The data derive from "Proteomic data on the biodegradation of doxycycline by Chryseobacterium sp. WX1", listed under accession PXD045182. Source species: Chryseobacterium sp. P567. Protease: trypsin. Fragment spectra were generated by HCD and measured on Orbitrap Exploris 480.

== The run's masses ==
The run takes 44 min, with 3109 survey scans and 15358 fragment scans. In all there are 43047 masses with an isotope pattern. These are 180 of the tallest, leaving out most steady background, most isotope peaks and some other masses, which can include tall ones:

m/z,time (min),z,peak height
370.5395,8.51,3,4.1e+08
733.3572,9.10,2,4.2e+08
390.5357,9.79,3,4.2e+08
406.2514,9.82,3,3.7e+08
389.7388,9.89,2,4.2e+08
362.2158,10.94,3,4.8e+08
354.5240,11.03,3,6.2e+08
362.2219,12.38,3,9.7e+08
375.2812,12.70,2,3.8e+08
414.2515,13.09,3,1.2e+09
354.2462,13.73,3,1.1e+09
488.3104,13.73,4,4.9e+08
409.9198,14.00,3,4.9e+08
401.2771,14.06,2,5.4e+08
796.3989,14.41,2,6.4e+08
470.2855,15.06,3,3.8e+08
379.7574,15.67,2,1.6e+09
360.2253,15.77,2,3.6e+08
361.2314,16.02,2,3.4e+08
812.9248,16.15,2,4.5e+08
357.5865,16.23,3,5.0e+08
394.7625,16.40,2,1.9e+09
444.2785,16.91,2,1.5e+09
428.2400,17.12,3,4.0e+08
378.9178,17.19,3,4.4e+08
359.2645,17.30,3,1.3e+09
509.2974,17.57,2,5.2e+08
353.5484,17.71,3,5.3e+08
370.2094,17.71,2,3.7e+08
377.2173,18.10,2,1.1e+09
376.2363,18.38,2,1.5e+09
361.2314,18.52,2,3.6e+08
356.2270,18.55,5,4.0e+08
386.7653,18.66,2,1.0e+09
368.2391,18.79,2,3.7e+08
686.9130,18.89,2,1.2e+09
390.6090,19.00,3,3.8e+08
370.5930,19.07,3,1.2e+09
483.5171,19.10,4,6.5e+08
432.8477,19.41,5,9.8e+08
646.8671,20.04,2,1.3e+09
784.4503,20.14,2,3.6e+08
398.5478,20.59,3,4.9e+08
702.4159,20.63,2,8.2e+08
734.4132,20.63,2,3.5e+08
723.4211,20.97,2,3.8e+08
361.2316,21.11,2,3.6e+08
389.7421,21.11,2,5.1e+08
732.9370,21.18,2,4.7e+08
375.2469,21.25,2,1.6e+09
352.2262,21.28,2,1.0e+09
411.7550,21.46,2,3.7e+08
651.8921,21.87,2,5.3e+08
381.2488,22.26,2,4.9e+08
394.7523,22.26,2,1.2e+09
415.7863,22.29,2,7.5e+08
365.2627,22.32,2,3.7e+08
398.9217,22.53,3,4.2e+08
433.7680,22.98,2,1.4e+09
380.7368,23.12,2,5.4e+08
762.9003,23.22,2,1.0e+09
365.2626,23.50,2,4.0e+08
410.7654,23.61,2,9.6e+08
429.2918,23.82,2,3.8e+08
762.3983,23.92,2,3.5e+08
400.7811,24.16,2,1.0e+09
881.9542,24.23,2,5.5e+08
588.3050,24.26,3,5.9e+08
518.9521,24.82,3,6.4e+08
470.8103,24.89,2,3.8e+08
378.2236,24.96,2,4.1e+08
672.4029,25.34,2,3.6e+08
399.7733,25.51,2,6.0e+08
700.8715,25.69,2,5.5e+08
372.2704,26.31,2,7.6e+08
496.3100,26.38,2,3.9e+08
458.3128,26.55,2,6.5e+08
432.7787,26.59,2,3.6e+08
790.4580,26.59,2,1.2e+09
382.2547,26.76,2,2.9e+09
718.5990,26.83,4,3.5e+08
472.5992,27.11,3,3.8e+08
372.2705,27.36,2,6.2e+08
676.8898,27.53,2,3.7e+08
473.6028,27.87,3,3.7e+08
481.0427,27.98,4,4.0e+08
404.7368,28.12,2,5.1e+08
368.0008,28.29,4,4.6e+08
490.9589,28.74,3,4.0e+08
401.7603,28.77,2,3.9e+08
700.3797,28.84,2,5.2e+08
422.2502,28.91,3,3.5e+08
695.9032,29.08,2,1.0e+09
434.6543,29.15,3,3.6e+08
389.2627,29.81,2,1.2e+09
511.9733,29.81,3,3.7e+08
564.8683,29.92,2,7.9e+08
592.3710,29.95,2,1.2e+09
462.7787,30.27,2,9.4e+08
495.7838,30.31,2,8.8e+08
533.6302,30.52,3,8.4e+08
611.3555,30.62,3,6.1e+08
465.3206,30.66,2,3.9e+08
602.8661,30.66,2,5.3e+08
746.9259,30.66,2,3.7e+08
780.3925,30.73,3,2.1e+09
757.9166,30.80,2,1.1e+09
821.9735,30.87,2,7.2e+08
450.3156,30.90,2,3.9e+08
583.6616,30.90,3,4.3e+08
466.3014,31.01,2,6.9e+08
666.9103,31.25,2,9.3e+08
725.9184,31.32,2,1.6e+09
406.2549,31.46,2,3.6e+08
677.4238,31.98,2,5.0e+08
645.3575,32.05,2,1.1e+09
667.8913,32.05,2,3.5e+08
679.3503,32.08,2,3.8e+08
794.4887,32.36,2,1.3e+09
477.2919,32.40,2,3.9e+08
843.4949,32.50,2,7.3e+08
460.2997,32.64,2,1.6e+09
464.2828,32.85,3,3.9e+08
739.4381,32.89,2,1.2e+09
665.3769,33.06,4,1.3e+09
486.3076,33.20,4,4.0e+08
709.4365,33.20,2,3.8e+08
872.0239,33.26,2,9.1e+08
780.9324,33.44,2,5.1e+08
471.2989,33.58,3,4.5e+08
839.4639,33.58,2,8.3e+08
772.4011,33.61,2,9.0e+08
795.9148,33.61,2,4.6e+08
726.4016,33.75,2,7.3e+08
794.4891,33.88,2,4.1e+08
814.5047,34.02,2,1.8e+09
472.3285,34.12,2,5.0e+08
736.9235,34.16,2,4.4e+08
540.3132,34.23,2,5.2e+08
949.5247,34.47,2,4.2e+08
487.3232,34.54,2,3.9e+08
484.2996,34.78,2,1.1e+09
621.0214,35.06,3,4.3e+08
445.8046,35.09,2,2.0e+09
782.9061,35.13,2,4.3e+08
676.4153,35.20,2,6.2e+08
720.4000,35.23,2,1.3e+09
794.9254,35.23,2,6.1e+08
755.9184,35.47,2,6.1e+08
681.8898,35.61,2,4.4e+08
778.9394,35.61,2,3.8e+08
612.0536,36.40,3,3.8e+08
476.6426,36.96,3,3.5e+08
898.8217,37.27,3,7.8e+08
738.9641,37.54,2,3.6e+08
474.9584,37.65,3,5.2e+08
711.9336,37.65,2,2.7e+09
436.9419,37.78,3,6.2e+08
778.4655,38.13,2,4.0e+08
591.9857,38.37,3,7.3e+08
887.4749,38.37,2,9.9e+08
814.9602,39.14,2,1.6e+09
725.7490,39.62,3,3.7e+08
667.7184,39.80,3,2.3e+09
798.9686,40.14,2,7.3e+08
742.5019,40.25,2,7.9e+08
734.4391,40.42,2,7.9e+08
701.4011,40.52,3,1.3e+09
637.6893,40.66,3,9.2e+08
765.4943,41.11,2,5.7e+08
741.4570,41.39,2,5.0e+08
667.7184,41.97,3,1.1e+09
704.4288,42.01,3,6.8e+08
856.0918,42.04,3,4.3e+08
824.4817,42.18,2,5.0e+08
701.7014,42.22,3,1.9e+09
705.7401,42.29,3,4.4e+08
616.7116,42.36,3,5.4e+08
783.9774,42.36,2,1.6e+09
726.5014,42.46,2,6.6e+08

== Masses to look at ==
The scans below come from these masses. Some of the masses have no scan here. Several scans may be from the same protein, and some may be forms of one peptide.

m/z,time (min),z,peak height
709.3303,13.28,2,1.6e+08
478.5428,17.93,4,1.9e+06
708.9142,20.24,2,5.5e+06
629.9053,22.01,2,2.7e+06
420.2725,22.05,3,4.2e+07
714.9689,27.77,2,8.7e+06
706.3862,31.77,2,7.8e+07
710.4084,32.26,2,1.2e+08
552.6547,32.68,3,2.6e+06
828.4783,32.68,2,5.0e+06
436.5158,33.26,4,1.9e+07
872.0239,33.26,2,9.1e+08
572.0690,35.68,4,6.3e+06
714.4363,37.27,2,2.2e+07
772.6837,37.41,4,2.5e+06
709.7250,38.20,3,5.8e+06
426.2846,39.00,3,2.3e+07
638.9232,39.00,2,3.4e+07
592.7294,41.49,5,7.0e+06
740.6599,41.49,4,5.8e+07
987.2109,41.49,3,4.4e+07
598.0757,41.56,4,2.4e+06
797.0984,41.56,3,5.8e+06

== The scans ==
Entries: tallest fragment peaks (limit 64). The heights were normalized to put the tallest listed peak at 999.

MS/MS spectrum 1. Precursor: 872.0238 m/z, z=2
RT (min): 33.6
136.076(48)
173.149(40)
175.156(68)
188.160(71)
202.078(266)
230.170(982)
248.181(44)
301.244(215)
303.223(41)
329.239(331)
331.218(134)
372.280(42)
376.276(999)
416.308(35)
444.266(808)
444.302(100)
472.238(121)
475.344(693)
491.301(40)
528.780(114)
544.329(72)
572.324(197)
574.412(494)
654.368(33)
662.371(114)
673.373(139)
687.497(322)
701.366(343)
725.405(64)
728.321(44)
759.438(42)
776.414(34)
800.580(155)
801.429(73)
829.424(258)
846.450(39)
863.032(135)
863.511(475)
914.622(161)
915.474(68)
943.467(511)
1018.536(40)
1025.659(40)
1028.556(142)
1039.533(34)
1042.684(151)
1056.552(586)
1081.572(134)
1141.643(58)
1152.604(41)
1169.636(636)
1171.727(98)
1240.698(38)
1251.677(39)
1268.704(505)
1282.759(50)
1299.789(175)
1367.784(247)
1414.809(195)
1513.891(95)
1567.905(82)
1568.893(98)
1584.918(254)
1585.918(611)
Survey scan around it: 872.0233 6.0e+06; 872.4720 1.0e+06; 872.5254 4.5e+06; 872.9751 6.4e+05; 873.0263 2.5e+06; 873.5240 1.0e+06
Putative peptide: (+229.16)-VDQEQNLLVVK(+229.16)
ID confidence: 99%
Protein: Large ribosomal subunit protein uL3 (rplC, A0A1Z3W7B3, Chryseobacterium indologenes)
Fragment annotation: 230.170 -> whole tag | 301.244 -> a1 | 329.239 -> b1 | 376.276 -> y1 | 444.266 -> b2 | 475.344 -> y2 | 544.329 -> a3 | 572.324 -> b3 | 574.412 -> y3 | 673.373 -> a4 | 687.497 -> y4 | 701.366 -> b4 | 800.580 -> y5 | 801.429 -> a5 | 829.424 -> b5 | 863.511 -> p-NH3 2+ | 914.622 -> y6 | 915.474 -> a6 | 943.467 -> b6 | 1025.659 -> y7-NH3 | 1028.556 -> a7 | 1039.533 -> b7-NH3 | 1042.684 -> y7 | 1056.552 -> b7 | 1141.643 -> a8 | 1152.604 -> b8-NH3 | 1169.636 -> b8 | 1171.727 -> y8 | 1251.677 -> b9-NH3 | 1268.704 -> b9 | 1282.759 -> y9-NH3 | 1299.789 -> y9 | 1367.784 -> b10 | 1414.809 -> y10

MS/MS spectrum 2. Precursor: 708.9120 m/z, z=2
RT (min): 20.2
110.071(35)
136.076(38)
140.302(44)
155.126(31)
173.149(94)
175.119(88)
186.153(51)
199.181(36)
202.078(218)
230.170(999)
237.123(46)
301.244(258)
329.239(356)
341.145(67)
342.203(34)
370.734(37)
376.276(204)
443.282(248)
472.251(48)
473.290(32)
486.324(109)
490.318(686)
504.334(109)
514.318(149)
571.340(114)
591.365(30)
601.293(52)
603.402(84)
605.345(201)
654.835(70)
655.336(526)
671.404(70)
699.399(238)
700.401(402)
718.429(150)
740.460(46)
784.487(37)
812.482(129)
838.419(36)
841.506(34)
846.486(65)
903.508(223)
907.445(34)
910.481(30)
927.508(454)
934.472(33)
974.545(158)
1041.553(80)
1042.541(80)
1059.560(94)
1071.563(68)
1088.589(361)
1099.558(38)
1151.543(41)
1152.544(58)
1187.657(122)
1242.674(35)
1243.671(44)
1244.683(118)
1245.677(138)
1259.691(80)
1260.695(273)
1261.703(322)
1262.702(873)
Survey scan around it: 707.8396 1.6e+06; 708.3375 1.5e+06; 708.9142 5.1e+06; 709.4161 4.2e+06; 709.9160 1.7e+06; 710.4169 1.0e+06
Putative peptide: (+229.16)-VNAGQIDNK(+229.16)
ID confidence: 99%
Protein: SusC/RagA family TonB-linked outer membrane protein (AOB46_06790, A0A0N0IX52, Chryseobacterium indologenes)
Fragment annotation: 230.170 -> whole tag | 301.244 -> a1 | 329.239 -> b1 | 376.276 -> y1 | 443.282 -> b2 | 473.290 -> y2-NH3 | 486.324 -> a3 | 490.318 -> y2 | 514.318 -> b3 | 571.340 -> b4 | 605.345 -> y3 | 671.404 -> a5 | 699.399 -> b5 | 700.401 -> p-NH3 2+ | 718.429 -> y4 | 784.487 -> a6 | 812.482 -> b6 | 846.486 -> y5 | 903.508 -> y6 | 910.481 -> b7-NH3 | 927.508 -> b7 | 974.545 -> y7 | 1041.553 -> b8 | 1071.563 -> y8-NH3 | 1088.589 -> y8

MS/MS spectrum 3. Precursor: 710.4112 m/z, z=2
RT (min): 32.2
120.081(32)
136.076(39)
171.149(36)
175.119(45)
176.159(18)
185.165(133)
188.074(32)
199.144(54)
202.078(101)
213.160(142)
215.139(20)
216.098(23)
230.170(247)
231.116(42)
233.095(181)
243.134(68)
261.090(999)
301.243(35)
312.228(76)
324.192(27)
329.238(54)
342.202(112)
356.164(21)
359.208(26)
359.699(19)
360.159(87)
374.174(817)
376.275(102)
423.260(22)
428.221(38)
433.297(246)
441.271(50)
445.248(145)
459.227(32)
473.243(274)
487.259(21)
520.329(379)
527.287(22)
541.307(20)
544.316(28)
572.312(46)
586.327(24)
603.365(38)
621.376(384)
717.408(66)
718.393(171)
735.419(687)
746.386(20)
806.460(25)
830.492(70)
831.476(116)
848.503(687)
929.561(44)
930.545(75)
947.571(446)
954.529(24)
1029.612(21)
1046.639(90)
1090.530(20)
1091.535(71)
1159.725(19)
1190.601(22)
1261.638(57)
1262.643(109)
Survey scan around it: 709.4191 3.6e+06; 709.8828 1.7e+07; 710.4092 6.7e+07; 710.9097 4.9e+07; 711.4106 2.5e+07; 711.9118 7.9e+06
Putative peptide: MELVVLNTSGK(+229.16)
ID confidence: 90%
Protein: Large ribosomal subunit protein uL4 (rplD, A0A1Z3W7D2, Chryseobacterium indologenes)
Fragment annotation: 171.149 -> int VV-CO | 185.165 -> int LV-CO | 199.144 -> int VV | 213.160 -> int LV | 215.139 -> int EL-CO | 216.098 -> int NT | 230.170 -> whole tag | 233.095 -> a2 | 243.134 -> int EL | 261.090 -> b2 | 312.228 -> int LVV | 324.192 -> int ELV-H2O | 342.202 -> int ELV | 356.164 -> b3-H2O | 359.208 -> y5-H2O 2+ | 359.699 -> y5-NH3 2+ | 374.174 -> b3 | 376.275 -> y1 | 433.297 -> y2 | 441.271 -> int ELVV | 445.248 -> a4 | 473.243 -> b4 | 520.329 -> y3 | 544.316 -> a5 | 572.312 -> b5 | 603.365 -> y4-H2O | 621.376 -> y4 | 717.408 -> y5-H2O | 718.393 -> y5-NH3 | 735.419 -> y5 | 830.492 -> y6-H2O | 831.476 -> y6-NH3 | 848.503 -> y6 | 929.561 -> y7-H2O | 930.545 -> y7-NH3 | 947.571 -> y7 | 1029.612 -> y8-NH3 | 1046.639 -> y8 | 1159.725 -> y9

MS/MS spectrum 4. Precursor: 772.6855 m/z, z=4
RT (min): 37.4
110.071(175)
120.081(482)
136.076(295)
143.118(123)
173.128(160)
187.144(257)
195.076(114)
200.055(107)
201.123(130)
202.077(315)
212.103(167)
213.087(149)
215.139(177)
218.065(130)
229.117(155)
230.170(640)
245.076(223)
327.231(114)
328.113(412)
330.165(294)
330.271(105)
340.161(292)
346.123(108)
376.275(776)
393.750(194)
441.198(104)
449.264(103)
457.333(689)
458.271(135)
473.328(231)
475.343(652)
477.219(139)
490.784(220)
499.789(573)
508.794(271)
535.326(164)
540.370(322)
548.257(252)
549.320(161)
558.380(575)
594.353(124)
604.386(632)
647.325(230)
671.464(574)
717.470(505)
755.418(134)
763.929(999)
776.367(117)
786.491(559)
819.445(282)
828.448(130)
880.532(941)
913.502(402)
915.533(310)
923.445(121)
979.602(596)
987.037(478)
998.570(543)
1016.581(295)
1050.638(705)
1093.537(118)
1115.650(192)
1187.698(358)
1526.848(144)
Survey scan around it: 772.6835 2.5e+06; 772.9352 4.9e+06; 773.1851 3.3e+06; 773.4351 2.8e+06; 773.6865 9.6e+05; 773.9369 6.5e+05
Putative peptide: K(+229.16)VTLDETVFGIEPNQHAVYLEVK(+229.16)
ID confidence: 99%
Protein: Large ribosomal subunit protein uL4 (rplD, A0A1Z3W7D2, Chryseobacterium indologenes)
Fragment annotation: 110.071 -> H immonium | 120.081 -> F immonium | 136.076 -> Y immonium | 173.128 -> int VT-CO | 187.144 -> int TL-CO | 201.123 -> int VT | 212.103 -> int PN | 215.139 -> int TL | 229.117 -> int LD | 230.170 -> whole tag | 245.076 -> int DE | 327.231 -> b4-H2O 2+ | 328.113 -> int DET-H2O | 330.165 -> int TLD | 330.271 -> a1 | 340.161 -> int PNQ | 346.123 -> int DET | 376.275 -> y1 | 393.750 -> b5 2+ | 449.264 -> b6-H2O 2+ | 457.333 -> b2 | 458.271 -> b6 2+ | 475.343 -> y2 | 477.219 -> int PNQH | 499.789 -> b7-H2O 2+ | 508.794 -> b7 2+ | 540.370 -> b3-H2O | 548.257 -> int PNQHA | 549.320 -> b8-H2O 2+ | 558.380 -> b3 | 594.353 -> y8 2+ | 604.386 -> y3 | 647.325 -> int PNQHAV | 671.464 -> b4 | 717.470 -> y4 | 755.418 -> y11-NH3 2+ | 763.929 -> y11 2+ | 786.491 -> b5 | 819.445 -> y12-H2O 2+ | 828.448 -> y12 2+ | 880.532 -> y5 | 913.502 -> y14 2+ | 915.533 -> b6 | 979.602 -> y6 | 987.037 -> y15 2+ | 998.570 -> b7-H2O | 1016.581 -> b7 | 1050.638 -> y7 | 1115.650 -> b8 | 1187.698 -> y8 | 1526.848 -> y11

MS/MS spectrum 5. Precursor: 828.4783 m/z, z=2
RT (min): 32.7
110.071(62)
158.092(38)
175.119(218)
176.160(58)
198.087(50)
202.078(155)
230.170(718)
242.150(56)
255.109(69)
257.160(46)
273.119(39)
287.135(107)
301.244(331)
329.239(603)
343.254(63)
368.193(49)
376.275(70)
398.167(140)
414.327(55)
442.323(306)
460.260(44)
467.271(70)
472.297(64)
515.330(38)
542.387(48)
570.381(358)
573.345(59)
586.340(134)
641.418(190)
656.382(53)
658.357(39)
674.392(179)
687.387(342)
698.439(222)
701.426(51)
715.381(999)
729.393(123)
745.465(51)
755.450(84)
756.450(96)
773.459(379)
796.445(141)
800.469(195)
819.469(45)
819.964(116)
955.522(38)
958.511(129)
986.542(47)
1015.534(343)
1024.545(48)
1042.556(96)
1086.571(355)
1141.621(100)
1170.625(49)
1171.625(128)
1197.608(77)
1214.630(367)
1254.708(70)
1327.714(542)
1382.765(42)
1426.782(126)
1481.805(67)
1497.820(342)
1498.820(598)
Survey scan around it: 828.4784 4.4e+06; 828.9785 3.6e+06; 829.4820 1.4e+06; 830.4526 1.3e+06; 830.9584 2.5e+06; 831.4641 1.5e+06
Putative peptide: (+229.16)-VIQAGPC(+57.02)SVLQVR
ID confidence: 99%
Protein: Large ribosomal subunit protein uL3 (rplC, A0A1Z3W7B3, Chryseobacterium indologenes)
Fragment annotation: 158.092 -> y1-NH3 | 175.119 -> y1 | 230.170 -> whole tag | 242.150 -> int IQ | 257.160 -> y2-NH3 | 301.244 -> a1 | 329.239 -> b1 | 414.327 -> a2 | 442.323 -> b2 | 515.330 -> y4 | 542.387 -> a3 | 570.381 -> b3 | 641.418 -> b4 | 698.439 -> b5 | 701.426 -> y6 | 819.469 -> p-H2O 2+ | 819.964 -> p-NH3 2+ | 955.522 -> b7 | 958.511 -> y8 | 1015.534 -> y9 | 1024.545 -> b8-H2O | 1042.556 -> b8 | 1086.571 -> y10 | 1141.621 -> b9 | 1197.608 -> y11-NH3 | 1214.630 -> y11 | 1254.708 -> b10 | 1327.714 -> y12 | 1382.765 -> b11

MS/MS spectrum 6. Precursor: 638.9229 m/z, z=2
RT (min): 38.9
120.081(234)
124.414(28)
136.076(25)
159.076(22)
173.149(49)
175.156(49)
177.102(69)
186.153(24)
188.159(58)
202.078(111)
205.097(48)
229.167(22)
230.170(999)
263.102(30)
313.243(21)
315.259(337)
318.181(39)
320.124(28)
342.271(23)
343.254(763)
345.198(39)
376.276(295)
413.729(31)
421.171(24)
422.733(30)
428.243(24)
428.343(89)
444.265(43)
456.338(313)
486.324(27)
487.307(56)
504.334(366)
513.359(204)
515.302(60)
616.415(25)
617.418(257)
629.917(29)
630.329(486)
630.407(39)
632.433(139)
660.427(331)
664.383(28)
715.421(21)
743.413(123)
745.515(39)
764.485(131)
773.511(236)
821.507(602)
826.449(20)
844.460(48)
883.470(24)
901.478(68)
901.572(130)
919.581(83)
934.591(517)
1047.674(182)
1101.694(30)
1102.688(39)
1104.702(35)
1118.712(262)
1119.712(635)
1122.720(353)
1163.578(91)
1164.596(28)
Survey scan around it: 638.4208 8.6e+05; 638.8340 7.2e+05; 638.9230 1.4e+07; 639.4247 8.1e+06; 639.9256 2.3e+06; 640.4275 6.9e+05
Putative peptide: (+229.16)-LIGFIQK(+229.16)
ID confidence: 99%
Protein: DUF1569 domain-containing protein (EU348_02930, A0A411DII6, Chryseobacterium indologenes)
Fragment annotation: 120.081 -> F immonium | 177.102 -> int GF-CO | 205.097 -> int GF | 230.170 -> whole tag | 315.259 -> a1 | 318.181 -> int IGF | 343.254 -> b1 | 376.276 -> y1 | 428.343 -> a2 | 456.338 -> b2 | 486.324 -> y2-H2O | 487.307 -> y2-NH3 | 504.334 -> y2 | 513.359 -> b3 | 617.418 -> y3 | 629.917 -> p-H2O 2+ | 630.407 -> p-NH3 2+ | 632.433 -> a4 | 660.427 -> b4 | 745.515 -> a5 | 764.485 -> y4 | 773.511 -> b5 | 821.507 -> y5 | 901.572 -> b6 | 934.591 -> y6

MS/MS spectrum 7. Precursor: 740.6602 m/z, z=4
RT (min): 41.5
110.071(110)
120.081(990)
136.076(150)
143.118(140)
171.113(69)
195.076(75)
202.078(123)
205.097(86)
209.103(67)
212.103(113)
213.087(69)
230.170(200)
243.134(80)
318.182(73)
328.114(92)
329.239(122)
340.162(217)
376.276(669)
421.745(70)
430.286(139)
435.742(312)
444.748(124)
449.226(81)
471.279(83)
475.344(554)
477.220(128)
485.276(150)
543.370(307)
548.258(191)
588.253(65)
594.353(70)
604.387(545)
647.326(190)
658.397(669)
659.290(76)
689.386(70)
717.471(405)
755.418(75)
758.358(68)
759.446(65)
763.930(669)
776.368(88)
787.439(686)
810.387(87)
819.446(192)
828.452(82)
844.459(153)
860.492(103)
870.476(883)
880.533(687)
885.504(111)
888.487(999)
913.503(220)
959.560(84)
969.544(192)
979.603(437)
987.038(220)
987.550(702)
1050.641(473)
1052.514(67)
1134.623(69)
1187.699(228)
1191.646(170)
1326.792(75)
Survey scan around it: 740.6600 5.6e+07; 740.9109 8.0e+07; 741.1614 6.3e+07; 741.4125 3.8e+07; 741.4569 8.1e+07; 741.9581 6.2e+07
Against scan 4, the neutral mass is about 128.10 Da lighter. The peaks in common include that scan's y6, y7, y8, y8 2+, y11 2+, y12 2+, y14 2+ and y15 2+. Moved by the same mass: that scan's b2 to 329.239 (b1 here), b3 to 430.286 (b2 here), b4 to 543.370 (b3 here), b5 to 658.397 (b4 here), b6 to 787.439 (b5 here).
Putative peptide: (+229.16)-VTLDETVFGIEPNQHAVYLEVK(+229.16)
ID confidence: 99%
Protein: Large ribosomal subunit protein uL4 (rplD, A0A1Z3W7D2, Chryseobacterium indologenes)
Fragment annotation: 110.071 -> H immonium | 120.081 -> F immonium | 136.076 -> Y immonium | 143.118 -> int GI-CO | 171.113 -> int GI | 205.097 -> int FG | 209.103 -> int HA | 212.103 -> int PN | 230.170 -> whole tag | 243.134 -> int IE | 318.182 -> int FGI | 329.239 -> b1 | 340.162 -> int PNQ | 376.276 -> y1 | 430.286 -> b2 | 475.344 -> y2 | 477.220 -> int PNQH | 543.370 -> b3 | 548.258 -> int PNQHA | 594.353 -> y8 2+ | 604.387 -> y3 | 647.326 -> int PNQHAV | 658.397 -> b4 | 717.471 -> y4 | 755.418 -> y11-NH3 2+ | 759.446 -> a5 | 763.930 -> y11 2+ | 787.439 -> b5 | 819.446 -> y12-H2O 2+ | 828.452 -> y12 2+ | 860.492 -> a6 | 870.476 -> b6-H2O | 880.533 -> y5 | 888.487 -> b6 | 913.503 -> y14 2+ | 959.560 -> a7 | 969.544 -> b7-H2O | 979.603 -> y6 | 987.038 -> y15 2+ | 987.550 -> b7 | 1050.641 -> y7 | 1134.623 -> b8 | 1187.699 -> y8 | 1191.646 -> b9

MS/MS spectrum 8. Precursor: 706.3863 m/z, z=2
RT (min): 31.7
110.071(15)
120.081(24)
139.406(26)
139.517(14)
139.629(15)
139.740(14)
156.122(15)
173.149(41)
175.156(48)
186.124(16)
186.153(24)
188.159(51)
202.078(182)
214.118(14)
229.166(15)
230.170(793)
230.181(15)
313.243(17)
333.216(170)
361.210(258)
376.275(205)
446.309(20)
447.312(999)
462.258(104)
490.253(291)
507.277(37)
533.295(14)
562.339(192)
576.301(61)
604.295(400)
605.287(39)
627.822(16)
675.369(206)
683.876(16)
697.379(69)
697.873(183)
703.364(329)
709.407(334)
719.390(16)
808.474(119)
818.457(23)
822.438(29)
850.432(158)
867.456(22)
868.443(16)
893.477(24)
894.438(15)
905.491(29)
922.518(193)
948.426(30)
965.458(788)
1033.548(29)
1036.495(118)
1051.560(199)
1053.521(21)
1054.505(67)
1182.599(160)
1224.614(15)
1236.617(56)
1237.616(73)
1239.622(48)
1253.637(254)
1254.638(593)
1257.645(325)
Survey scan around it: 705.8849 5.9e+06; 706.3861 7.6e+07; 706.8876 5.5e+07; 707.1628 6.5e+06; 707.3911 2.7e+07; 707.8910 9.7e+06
Putative peptide: (+229.16)-MENVFDAK(+229.16)
ID confidence: 99%
Protein: DUF1569 domain-containing protein (EU348_02930, A0A411DII6, Chryseobacterium indologenes)
Fragment annotation: 120.081 -> F immonium | 186.124 -> int NV-CO | 214.118 -> int NV | 230.170 -> whole tag | 333.216 -> a1 | 361.210 -> b1 | 376.275 -> y1 | 447.312 -> y2 | 462.258 -> a2 | 490.253 -> b2 | 562.339 -> y3 | 576.301 -> a3 | 604.295 -> b3 | 675.369 -> a4 | 697.379 -> p-H2O 2+ | 697.873 -> p-NH3 2+ | 703.364 -> b4 | 709.407 -> y4 | 808.474 -> y5 | 822.438 -> a5 | 850.432 -> b5 | 905.491 -> y6-NH3 | 922.518 -> y6 | 948.426 -> b6-NH3 | 965.458 -> b6 | 1033.548 -> y7-H2O | 1036.495 -> b7 | 1051.560 -> y7

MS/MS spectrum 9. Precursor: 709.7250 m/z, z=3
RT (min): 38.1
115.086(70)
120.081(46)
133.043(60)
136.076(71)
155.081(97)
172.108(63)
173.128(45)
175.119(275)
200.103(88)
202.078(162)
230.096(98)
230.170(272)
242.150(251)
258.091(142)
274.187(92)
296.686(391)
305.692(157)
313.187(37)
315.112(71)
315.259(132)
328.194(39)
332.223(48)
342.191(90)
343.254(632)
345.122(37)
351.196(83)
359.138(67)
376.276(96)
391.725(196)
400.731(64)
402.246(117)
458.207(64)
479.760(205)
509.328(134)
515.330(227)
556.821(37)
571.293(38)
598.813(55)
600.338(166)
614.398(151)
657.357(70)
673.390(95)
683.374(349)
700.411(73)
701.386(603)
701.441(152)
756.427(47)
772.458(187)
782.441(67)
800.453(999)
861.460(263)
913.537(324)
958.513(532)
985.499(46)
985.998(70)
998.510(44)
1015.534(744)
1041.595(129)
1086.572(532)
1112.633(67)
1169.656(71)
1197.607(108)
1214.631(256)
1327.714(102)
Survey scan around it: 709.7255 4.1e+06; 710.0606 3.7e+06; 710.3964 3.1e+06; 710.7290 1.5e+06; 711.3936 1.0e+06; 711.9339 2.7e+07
Against scan 5, this peptide measures about 471.21 Da heavier. Recurring here: that scan's y1, y4, y8, y9, y10, y11 and y12. Shifted by that mass: scan 5's b1 to 800.453 (b5 here), b2 to 913.537 (b6 here), b3 to 1041.595 (b7 here), b4 to 1112.633 (b8 here), b5 to 1169.656 (b9 here).
Putative peptide: (+229.16)-IPC(+57.02)TVIQAGPC(+57.02)SVLQVR
ID confidence: 99%
Protein: Large ribosomal subunit protein uL3 (rplC, A0A1Z3W7B3, Chryseobacterium indologenes)
Fragment annotation: 133.043 -> C(cam) immonium | 155.081 -> int GP | 172.108 -> int QA-CO | 175.119 -> y1 | 200.103 -> int QA | 230.096 -> int PC(+57.02)-CO | 230.170 -> whole tag | 242.150 -> int IQ | 258.091 -> int PC(+57.02) | 274.187 -> y2 | 313.187 -> int IQA | 315.112 -> int GPC(+57.02) | 315.259 -> a1 | 343.254 -> b1 | 345.122 -> int PC(+57.02)S | 359.138 -> int PC(+57.02)T | 402.246 -> y3 | 458.207 -> int PC(+57.02)TV | 479.760 -> y8 2+ | 515.330 -> y4 | 571.293 -> int PC(+57.02)TVI | 598.813 -> y11-H2O 2+ | 600.338 -> b3 | 614.398 -> y5 | 673.390 -> a4 | 683.374 -> b4-H2O | 701.386 -> b4 | 772.458 -> a5 | 782.441 -> b5-H2O | 800.453 -> b5 | 861.460 -> y7 | 913.537 -> b6 | 958.513 -> y8 | 998.510 -> y9-NH3 | 1015.534 -> y9 | 1041.595 -> b7 | 1086.572 -> y10 | 1112.633 -> b8 | 1169.656 -> b9 | 1197.607 -> y11-NH3 | 1214.631 -> y11 | 1327.714 -> y12

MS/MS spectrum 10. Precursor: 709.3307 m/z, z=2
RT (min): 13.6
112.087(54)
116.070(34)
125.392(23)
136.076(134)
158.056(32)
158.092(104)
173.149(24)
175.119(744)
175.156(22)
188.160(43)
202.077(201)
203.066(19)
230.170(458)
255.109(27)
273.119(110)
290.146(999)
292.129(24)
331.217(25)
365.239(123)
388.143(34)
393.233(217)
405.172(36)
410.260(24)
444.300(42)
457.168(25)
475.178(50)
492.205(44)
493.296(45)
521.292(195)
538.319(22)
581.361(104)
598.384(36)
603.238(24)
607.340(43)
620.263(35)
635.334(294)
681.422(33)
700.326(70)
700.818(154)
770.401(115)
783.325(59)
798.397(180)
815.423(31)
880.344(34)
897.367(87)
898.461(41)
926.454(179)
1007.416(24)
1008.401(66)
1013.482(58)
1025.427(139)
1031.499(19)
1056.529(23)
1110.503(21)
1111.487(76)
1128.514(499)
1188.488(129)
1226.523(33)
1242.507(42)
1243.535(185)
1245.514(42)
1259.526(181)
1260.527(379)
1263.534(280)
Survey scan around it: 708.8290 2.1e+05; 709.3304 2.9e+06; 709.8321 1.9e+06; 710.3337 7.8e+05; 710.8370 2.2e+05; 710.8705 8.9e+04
Putative peptide: (+229.16)-YQNYQSDDR
ID confidence: 99%
Protein: SusC/RagA family TonB-linked outer membrane protein (AOB46_06790, A0A0N0IX52, Chryseobacterium indologenes)
Fragment annotation: 112.087 -> R-NH3 immonium | 136.076 -> Y immonium | 158.092 -> y1-NH3 | 175.119 -> y1 | 203.066 -> int SD | 230.170 -> whole tag | 273.119 -> y2-NH3 | 290.146 -> y2 | 292.129 -> int YQ | 365.239 -> a1 | 388.143 -> y3-NH3 | 393.233 -> b1 | 405.172 -> y3 | 475.178 -> y4-NH3 | 492.205 -> y4 | 493.296 -> a2 | 521.292 -> b2 | 603.238 -> y5-NH3 | 607.340 -> a3 | 620.263 -> y5 | 635.334 -> b3 | 700.326 -> p-H2O 2+ | 700.818 -> p-NH3 2+ | 770.401 -> a4 | 783.325 -> y6 | 798.397 -> b4 | 880.344 -> y7-NH3 | 897.367 -> y7 | 898.461 -> a5 | 926.454 -> b5 | 1007.416 -> y8-H2O | 1008.401 -> y8-NH3 | 1013.482 -> b6 | 1025.427 -> y8 | 1110.503 -> b7-H2O | 1111.487 -> b7-NH3 | 1128.514 -> b7 | 1226.523 -> b8-NH3 | 1243.535 -> b8

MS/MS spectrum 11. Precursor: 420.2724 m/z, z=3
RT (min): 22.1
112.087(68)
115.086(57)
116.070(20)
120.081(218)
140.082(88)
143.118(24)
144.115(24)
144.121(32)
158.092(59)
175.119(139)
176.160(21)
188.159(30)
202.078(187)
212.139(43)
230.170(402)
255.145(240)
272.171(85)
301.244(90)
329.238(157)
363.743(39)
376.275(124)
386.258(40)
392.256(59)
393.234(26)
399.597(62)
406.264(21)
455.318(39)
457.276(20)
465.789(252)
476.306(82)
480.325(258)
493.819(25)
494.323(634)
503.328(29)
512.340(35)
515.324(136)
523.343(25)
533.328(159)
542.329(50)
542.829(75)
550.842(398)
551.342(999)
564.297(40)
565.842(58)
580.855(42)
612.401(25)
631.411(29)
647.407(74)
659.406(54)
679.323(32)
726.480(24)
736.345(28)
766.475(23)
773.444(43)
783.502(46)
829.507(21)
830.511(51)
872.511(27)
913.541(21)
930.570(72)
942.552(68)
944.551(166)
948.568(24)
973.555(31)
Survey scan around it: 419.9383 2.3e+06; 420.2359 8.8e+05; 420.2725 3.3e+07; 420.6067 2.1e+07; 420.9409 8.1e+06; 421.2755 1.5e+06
Putative peptide: (+229.16)-VFGPK(+229.16)PR
ID confidence: 95%
Protein: Large ribosomal subunit protein uL4 (rplD, A0A1Z3W7D2, Chryseobacterium indologenes)
Fragment annotation: 112.087 -> R-NH3 immonium | 120.081 -> F immonium | 158.092 -> y1-NH3 | 175.119 -> y1 | 230.170 -> whole tag | 255.145 -> y2-NH3 | 272.171 -> y2 | 301.244 -> a1 | 329.238 -> b1 | 363.743 -> y4 2+ | 392.256 -> y5 2+ | 457.276 -> y6-NH3 2+ | 465.789 -> y6 2+ | 476.306 -> b2 | 494.323 -> b5 2+ | 512.340 -> int GPK(+229.16) | 533.328 -> b3 | 612.401 -> y3-NH3 | 659.406 -> int FGPK(+229.16) | 726.480 -> y4 | 766.475 -> y5-NH3 | 783.502 -> y5 | 913.541 -> y6-NH3 | 930.570 -> y6

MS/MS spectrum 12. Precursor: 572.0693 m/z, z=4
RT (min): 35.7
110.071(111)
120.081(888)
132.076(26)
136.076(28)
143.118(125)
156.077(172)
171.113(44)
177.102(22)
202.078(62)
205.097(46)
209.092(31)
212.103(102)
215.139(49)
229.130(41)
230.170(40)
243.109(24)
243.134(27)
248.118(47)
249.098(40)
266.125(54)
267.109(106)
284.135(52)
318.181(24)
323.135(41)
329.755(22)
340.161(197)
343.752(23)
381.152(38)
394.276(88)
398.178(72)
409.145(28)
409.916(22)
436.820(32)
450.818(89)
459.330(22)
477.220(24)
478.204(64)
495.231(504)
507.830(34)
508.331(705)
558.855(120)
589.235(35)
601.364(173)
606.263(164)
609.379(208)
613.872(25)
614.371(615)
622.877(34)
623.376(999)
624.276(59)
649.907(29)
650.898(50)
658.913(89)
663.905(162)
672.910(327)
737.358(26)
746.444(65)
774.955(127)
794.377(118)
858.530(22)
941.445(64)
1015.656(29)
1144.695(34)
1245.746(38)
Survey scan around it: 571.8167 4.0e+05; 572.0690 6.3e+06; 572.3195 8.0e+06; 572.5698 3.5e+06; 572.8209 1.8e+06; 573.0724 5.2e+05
Putative peptide: (+229.16)-K(+229.16)VTLDETVFGIEPNQH
ID confidence: 99%
Protein: Large ribosomal subunit protein uL4 (rplD, A0A1Z3W7D2, Chryseobacterium indologenes)
Fragment annotation: 110.071 -> H immonium | 120.081 -> F immonium | 143.118 -> int GI-CO | 156.077 -> y1 | 171.113 -> int GI | 177.102 -> int FG-CO | 205.097 -> int FG | 212.103 -> int PN | 215.139 -> int TL | 230.170 -> whole tag | 243.109 -> int NQ | 243.134 -> int IE | 248.118 -> y4 2+ | 266.125 -> y2-H2O | 267.109 -> y2-NH3 | 284.135 -> y2 | 318.181 -> int FGI | 340.161 -> int PNQ | 343.752 -> b2 2+ | 381.152 -> y3-NH3 | 394.276 -> b3 2+ | 398.178 -> y3 | 450.818 -> b4 2+ | 477.220 -> y4-H2O | 478.204 -> y4-NH3 | 495.231 -> y4 | 508.331 -> b5 2+ | 606.263 -> y5-H2O | 614.371 -> b7-H2O 2+ | 623.376 -> b7 2+ | 624.276 -> y5 | 663.905 -> b8-H2O 2+ | 672.910 -> b8 2+ | 737.358 -> y6 | 746.444 -> b9 2+ | 774.955 -> b10 2+ | 794.377 -> y7 | 941.445 -> y8 | 1015.656 -> b5 | 1144.695 -> b6 | 1245.746 -> b7

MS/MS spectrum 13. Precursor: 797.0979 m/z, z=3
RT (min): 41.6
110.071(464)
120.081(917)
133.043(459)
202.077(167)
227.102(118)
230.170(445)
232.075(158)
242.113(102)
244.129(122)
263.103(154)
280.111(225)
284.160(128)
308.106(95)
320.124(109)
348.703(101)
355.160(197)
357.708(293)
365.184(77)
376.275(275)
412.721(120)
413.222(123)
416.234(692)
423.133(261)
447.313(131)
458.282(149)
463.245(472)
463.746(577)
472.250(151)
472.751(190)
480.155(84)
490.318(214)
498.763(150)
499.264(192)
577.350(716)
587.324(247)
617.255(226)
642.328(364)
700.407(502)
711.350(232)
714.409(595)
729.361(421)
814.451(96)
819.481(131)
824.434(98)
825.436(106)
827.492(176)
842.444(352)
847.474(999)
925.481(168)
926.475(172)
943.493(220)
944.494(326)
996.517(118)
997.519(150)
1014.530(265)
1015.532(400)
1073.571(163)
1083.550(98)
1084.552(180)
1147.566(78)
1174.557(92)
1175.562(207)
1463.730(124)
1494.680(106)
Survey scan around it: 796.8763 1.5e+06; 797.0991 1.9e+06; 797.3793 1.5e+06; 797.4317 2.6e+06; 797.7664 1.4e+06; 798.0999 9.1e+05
Putative peptide: (+229.16)-IDELFPEQFDVIHSNK(+229.16)
ID confidence: 98%
Protein: DEAD/DEAH box helicase (EU348_09465, A0A411DM06, Chryseobacterium indologenes)
Fragment annotation: 110.071 -> H immonium | 120.081 -> F immonium | 230.170 -> whole tag | 348.703 -> y4-H2O 2+ | 355.160 -> int PEQ | 357.708 -> y4 2+ | 376.275 -> y1 | 458.282 -> b2 | 490.318 -> y2 | 577.350 -> y3 | 587.324 -> b3 | 617.255 -> int PEQFD | 700.407 -> b4 | 714.409 -> y4 | 819.481 -> a5 | 827.492 -> y5 | 847.474 -> b5 | 1073.571 -> b7 | 1463.730 -> b10

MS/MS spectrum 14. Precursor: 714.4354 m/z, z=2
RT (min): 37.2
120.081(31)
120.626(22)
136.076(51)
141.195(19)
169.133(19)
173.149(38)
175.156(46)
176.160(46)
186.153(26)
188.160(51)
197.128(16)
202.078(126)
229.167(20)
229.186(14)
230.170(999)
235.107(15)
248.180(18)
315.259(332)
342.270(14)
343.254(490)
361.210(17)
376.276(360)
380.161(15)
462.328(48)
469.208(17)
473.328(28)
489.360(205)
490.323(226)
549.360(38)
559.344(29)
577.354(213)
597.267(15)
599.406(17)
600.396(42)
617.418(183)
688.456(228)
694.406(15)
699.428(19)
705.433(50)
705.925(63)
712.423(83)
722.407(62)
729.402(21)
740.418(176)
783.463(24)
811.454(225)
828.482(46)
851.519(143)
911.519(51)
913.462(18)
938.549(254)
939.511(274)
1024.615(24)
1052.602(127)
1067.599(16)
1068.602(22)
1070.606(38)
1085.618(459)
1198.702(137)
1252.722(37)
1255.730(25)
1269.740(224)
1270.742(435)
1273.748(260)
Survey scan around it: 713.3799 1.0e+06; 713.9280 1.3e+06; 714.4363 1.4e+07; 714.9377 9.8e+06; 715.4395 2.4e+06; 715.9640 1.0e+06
Putative peptide: (+229.16)-IFSYAQLK(+229.16)
ID confidence: 99%
Protein: SusC/RagA family TonB-linked outer membrane protein (AOB46_06790, A0A0N0IX52, Chryseobacterium indologenes)
Fragment annotation: 120.081 -> F immonium | 136.076 -> Y immonium | 230.170 -> whole tag | 235.107 -> int FS | 315.259 -> a1 | 343.254 -> b1 | 376.276 -> y1 | 462.328 -> a2 | 469.208 -> int FSYA | 489.360 -> y2 | 490.323 -> b2 | 549.360 -> a3 | 559.344 -> b3-H2O | 577.354 -> b3 | 599.406 -> y3-H2O | 600.396 -> y3-NH3 | 617.418 -> y3 | 688.456 -> y4 | 705.433 -> p-H2O 2+ | 705.925 -> p-NH3 2+ | 712.423 -> a4 | 722.407 -> b4-H2O | 740.418 -> b4 | 783.463 -> a5 | 811.454 -> b5 | 851.519 -> y5 | 911.519 -> a6 | 938.549 -> y6 | 939.511 -> b6 | 1052.602 -> b7 | 1067.599 -> y7-H2O | 1068.602 -> y7-NH3 | 1085.618 -> y7

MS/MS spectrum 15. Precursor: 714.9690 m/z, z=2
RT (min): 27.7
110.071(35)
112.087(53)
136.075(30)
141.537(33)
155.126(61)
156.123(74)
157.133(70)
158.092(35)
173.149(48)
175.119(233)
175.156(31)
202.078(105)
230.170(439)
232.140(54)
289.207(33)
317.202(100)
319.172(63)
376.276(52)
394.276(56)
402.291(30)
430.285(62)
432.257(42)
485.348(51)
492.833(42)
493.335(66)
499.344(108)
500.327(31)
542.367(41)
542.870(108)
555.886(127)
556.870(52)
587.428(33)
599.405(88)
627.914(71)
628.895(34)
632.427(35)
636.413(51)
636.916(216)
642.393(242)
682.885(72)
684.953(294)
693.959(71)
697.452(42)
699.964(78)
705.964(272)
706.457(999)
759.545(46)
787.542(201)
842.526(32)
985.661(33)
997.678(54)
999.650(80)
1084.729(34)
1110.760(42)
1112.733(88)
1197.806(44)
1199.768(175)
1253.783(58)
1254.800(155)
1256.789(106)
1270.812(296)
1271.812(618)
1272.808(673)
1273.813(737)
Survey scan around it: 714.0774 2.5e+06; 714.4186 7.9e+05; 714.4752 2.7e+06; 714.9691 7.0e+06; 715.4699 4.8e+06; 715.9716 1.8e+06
Putative peptide: (+229.16)-SLK(+229.16)PILSGR
ID confidence: 65%
Other contenders: (+229.16)-SIK(+229.16)PILSGR (prob. 35%)
Protein: DEAD/DEAH box helicase (EU348_09465, A0A411DM06, Chryseobacterium indologenes)
Fragment annotation (top candidate): 112.087 -> R-NH3 immonium | 158.092 -> y1-NH3 | 175.119 -> y1 | 230.170 -> whole tag | 232.140 -> y2 | 289.207 -> a1 | 317.202 -> b1 | 319.172 -> y3 | 402.291 -> a2 | 430.285 -> b2 | 432.257 -> y4 | 499.344 -> b5 2+ | 500.327 -> y7 2+ | 555.886 -> b6 2+ | 556.870 -> y8 2+ | 599.405 -> b7 2+ | 627.914 -> b8 2+ | 642.393 -> y6 | 705.964 -> p-H2O 2+ | 706.457 -> p-NH3 2+ | 759.545 -> a3 | 787.542 -> b3 | 997.678 -> b5 | 999.650 -> y7 | 1110.760 -> b6 | 1112.733 -> y8 | 1197.806 -> b7

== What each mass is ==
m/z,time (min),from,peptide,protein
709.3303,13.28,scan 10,(+229.16)-YQNYQSDDR,SusC/RagA family TonB-linked outer membrane protein (A0A0N0IX52)
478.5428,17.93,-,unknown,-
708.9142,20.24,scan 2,(+229.16)-VNAGQIDNK(+229.16),SusC/RagA family TonB-linked outer membrane protein (A0A0N0IX52)
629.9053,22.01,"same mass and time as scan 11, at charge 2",(+229.16)-VFGPK(+229.16)PR,rplD
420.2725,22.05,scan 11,(+229.16)-VFGPK(+229.16)PR,rplD
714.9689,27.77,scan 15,(+229.16)-SLK(+229.16)PILSGR (I or L uncertain),DEAD/DEAH box helicase (A0A411DM06)
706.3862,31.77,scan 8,(+229.16)-MENVFDAK(+229.16),DUF1569 domain-containing protein (A0A411DII6)
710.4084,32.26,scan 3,MELVVLNTSGK(+229.16),rplD
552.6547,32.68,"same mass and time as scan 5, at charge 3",(+229.16)-VIQAGPC(+57.02)SVLQVR,rplC
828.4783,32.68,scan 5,(+229.16)-VIQAGPC(+57.02)SVLQVR,rplC
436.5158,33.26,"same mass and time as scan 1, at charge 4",(+229.16)-VDQEQNLLVVK(+229.16),rplC
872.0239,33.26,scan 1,(+229.16)-VDQEQNLLVVK(+229.16),rplC
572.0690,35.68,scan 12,(+229.16)-K(+229.16)VTLDETVFGIEPNQH,rplD
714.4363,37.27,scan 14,(+229.16)-IFSYAQLK(+229.16),SusC/RagA family TonB-linked outer membrane protein (A0A0N0IX52)
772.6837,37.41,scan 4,K(+229.16)VTLDETVFGIEPNQHAVYLEVK(+229.16),rplD
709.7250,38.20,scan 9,(+229.16)-IPC(+57.02)TVIQAGPC(+57.02)SVLQVR,rplC
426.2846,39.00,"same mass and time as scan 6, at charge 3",(+229.16)-LIGFIQK(+229.16),DUF1569 domain-containing protein (A0A411DII6)
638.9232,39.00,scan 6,(+229.16)-LIGFIQK(+229.16),DUF1569 domain-containing protein (A0A411DII6)
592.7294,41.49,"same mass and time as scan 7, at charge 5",(+229.16)-VTLDETVFGIEPNQHAVYLEVK(+229.16),rplD
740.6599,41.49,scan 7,(+229.16)-VTLDETVFGIEPNQHAVYLEVK(+229.16),rplD
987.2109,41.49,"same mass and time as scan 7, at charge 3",(+229.16)-VTLDETVFGIEPNQHAVYLEVK(+229.16),rplD
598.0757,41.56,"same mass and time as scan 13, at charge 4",(+229.16)-IDELFPEQFDVIHSNK(+229.16),DEAD/DEAH box helicase (A0A411DM06)
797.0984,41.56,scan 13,(+229.16)-IDELFPEQFDVIHSNK(+229.16),DEAD/DEAH box helicase (A0A411DM06)

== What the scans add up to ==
- Scans 1, 5 and 9: 3 peptides of Large ribosomal subunit protein uL3 (rplC, A0A1Z3W7B3, Chryseobacterium indologenes). These scans cover residues 22-38 and 181-191 of its 208 residues.
- Scans 2, 10 and 14: 3 peptides of SusC/RagA family TonB-linked outer membrane protein (AOB46_06790, A0A0N0IX52, Chryseobacterium indologenes). These scans cover residues 407-415, 418-425 and 702-710 of its 982 residues.
- Scans 3, 4, 7, 11 and 12: 5 peptides of Large ribosomal subunit protein uL4 (rplD, A0A1Z3W7D2, Chryseobacterium indologenes). These scans cover residues 1-11, 16-38 and 89-95 of its 209 residues.
- Scans 6 and 8: 2 peptides of DUF1569 domain-containing protein (EU348_02930, A0A411DII6, Chryseobacterium indologenes). These scans cover residues 1-8 and 103-109 of its 151 residues.
- Scans 13 and 15: 2 peptides of DEAD/DEAH box helicase (EU348_09465, A0A411DM06, Chryseobacterium indologenes). These scans cover residues 34-42 and 265-280 of its 450 residues.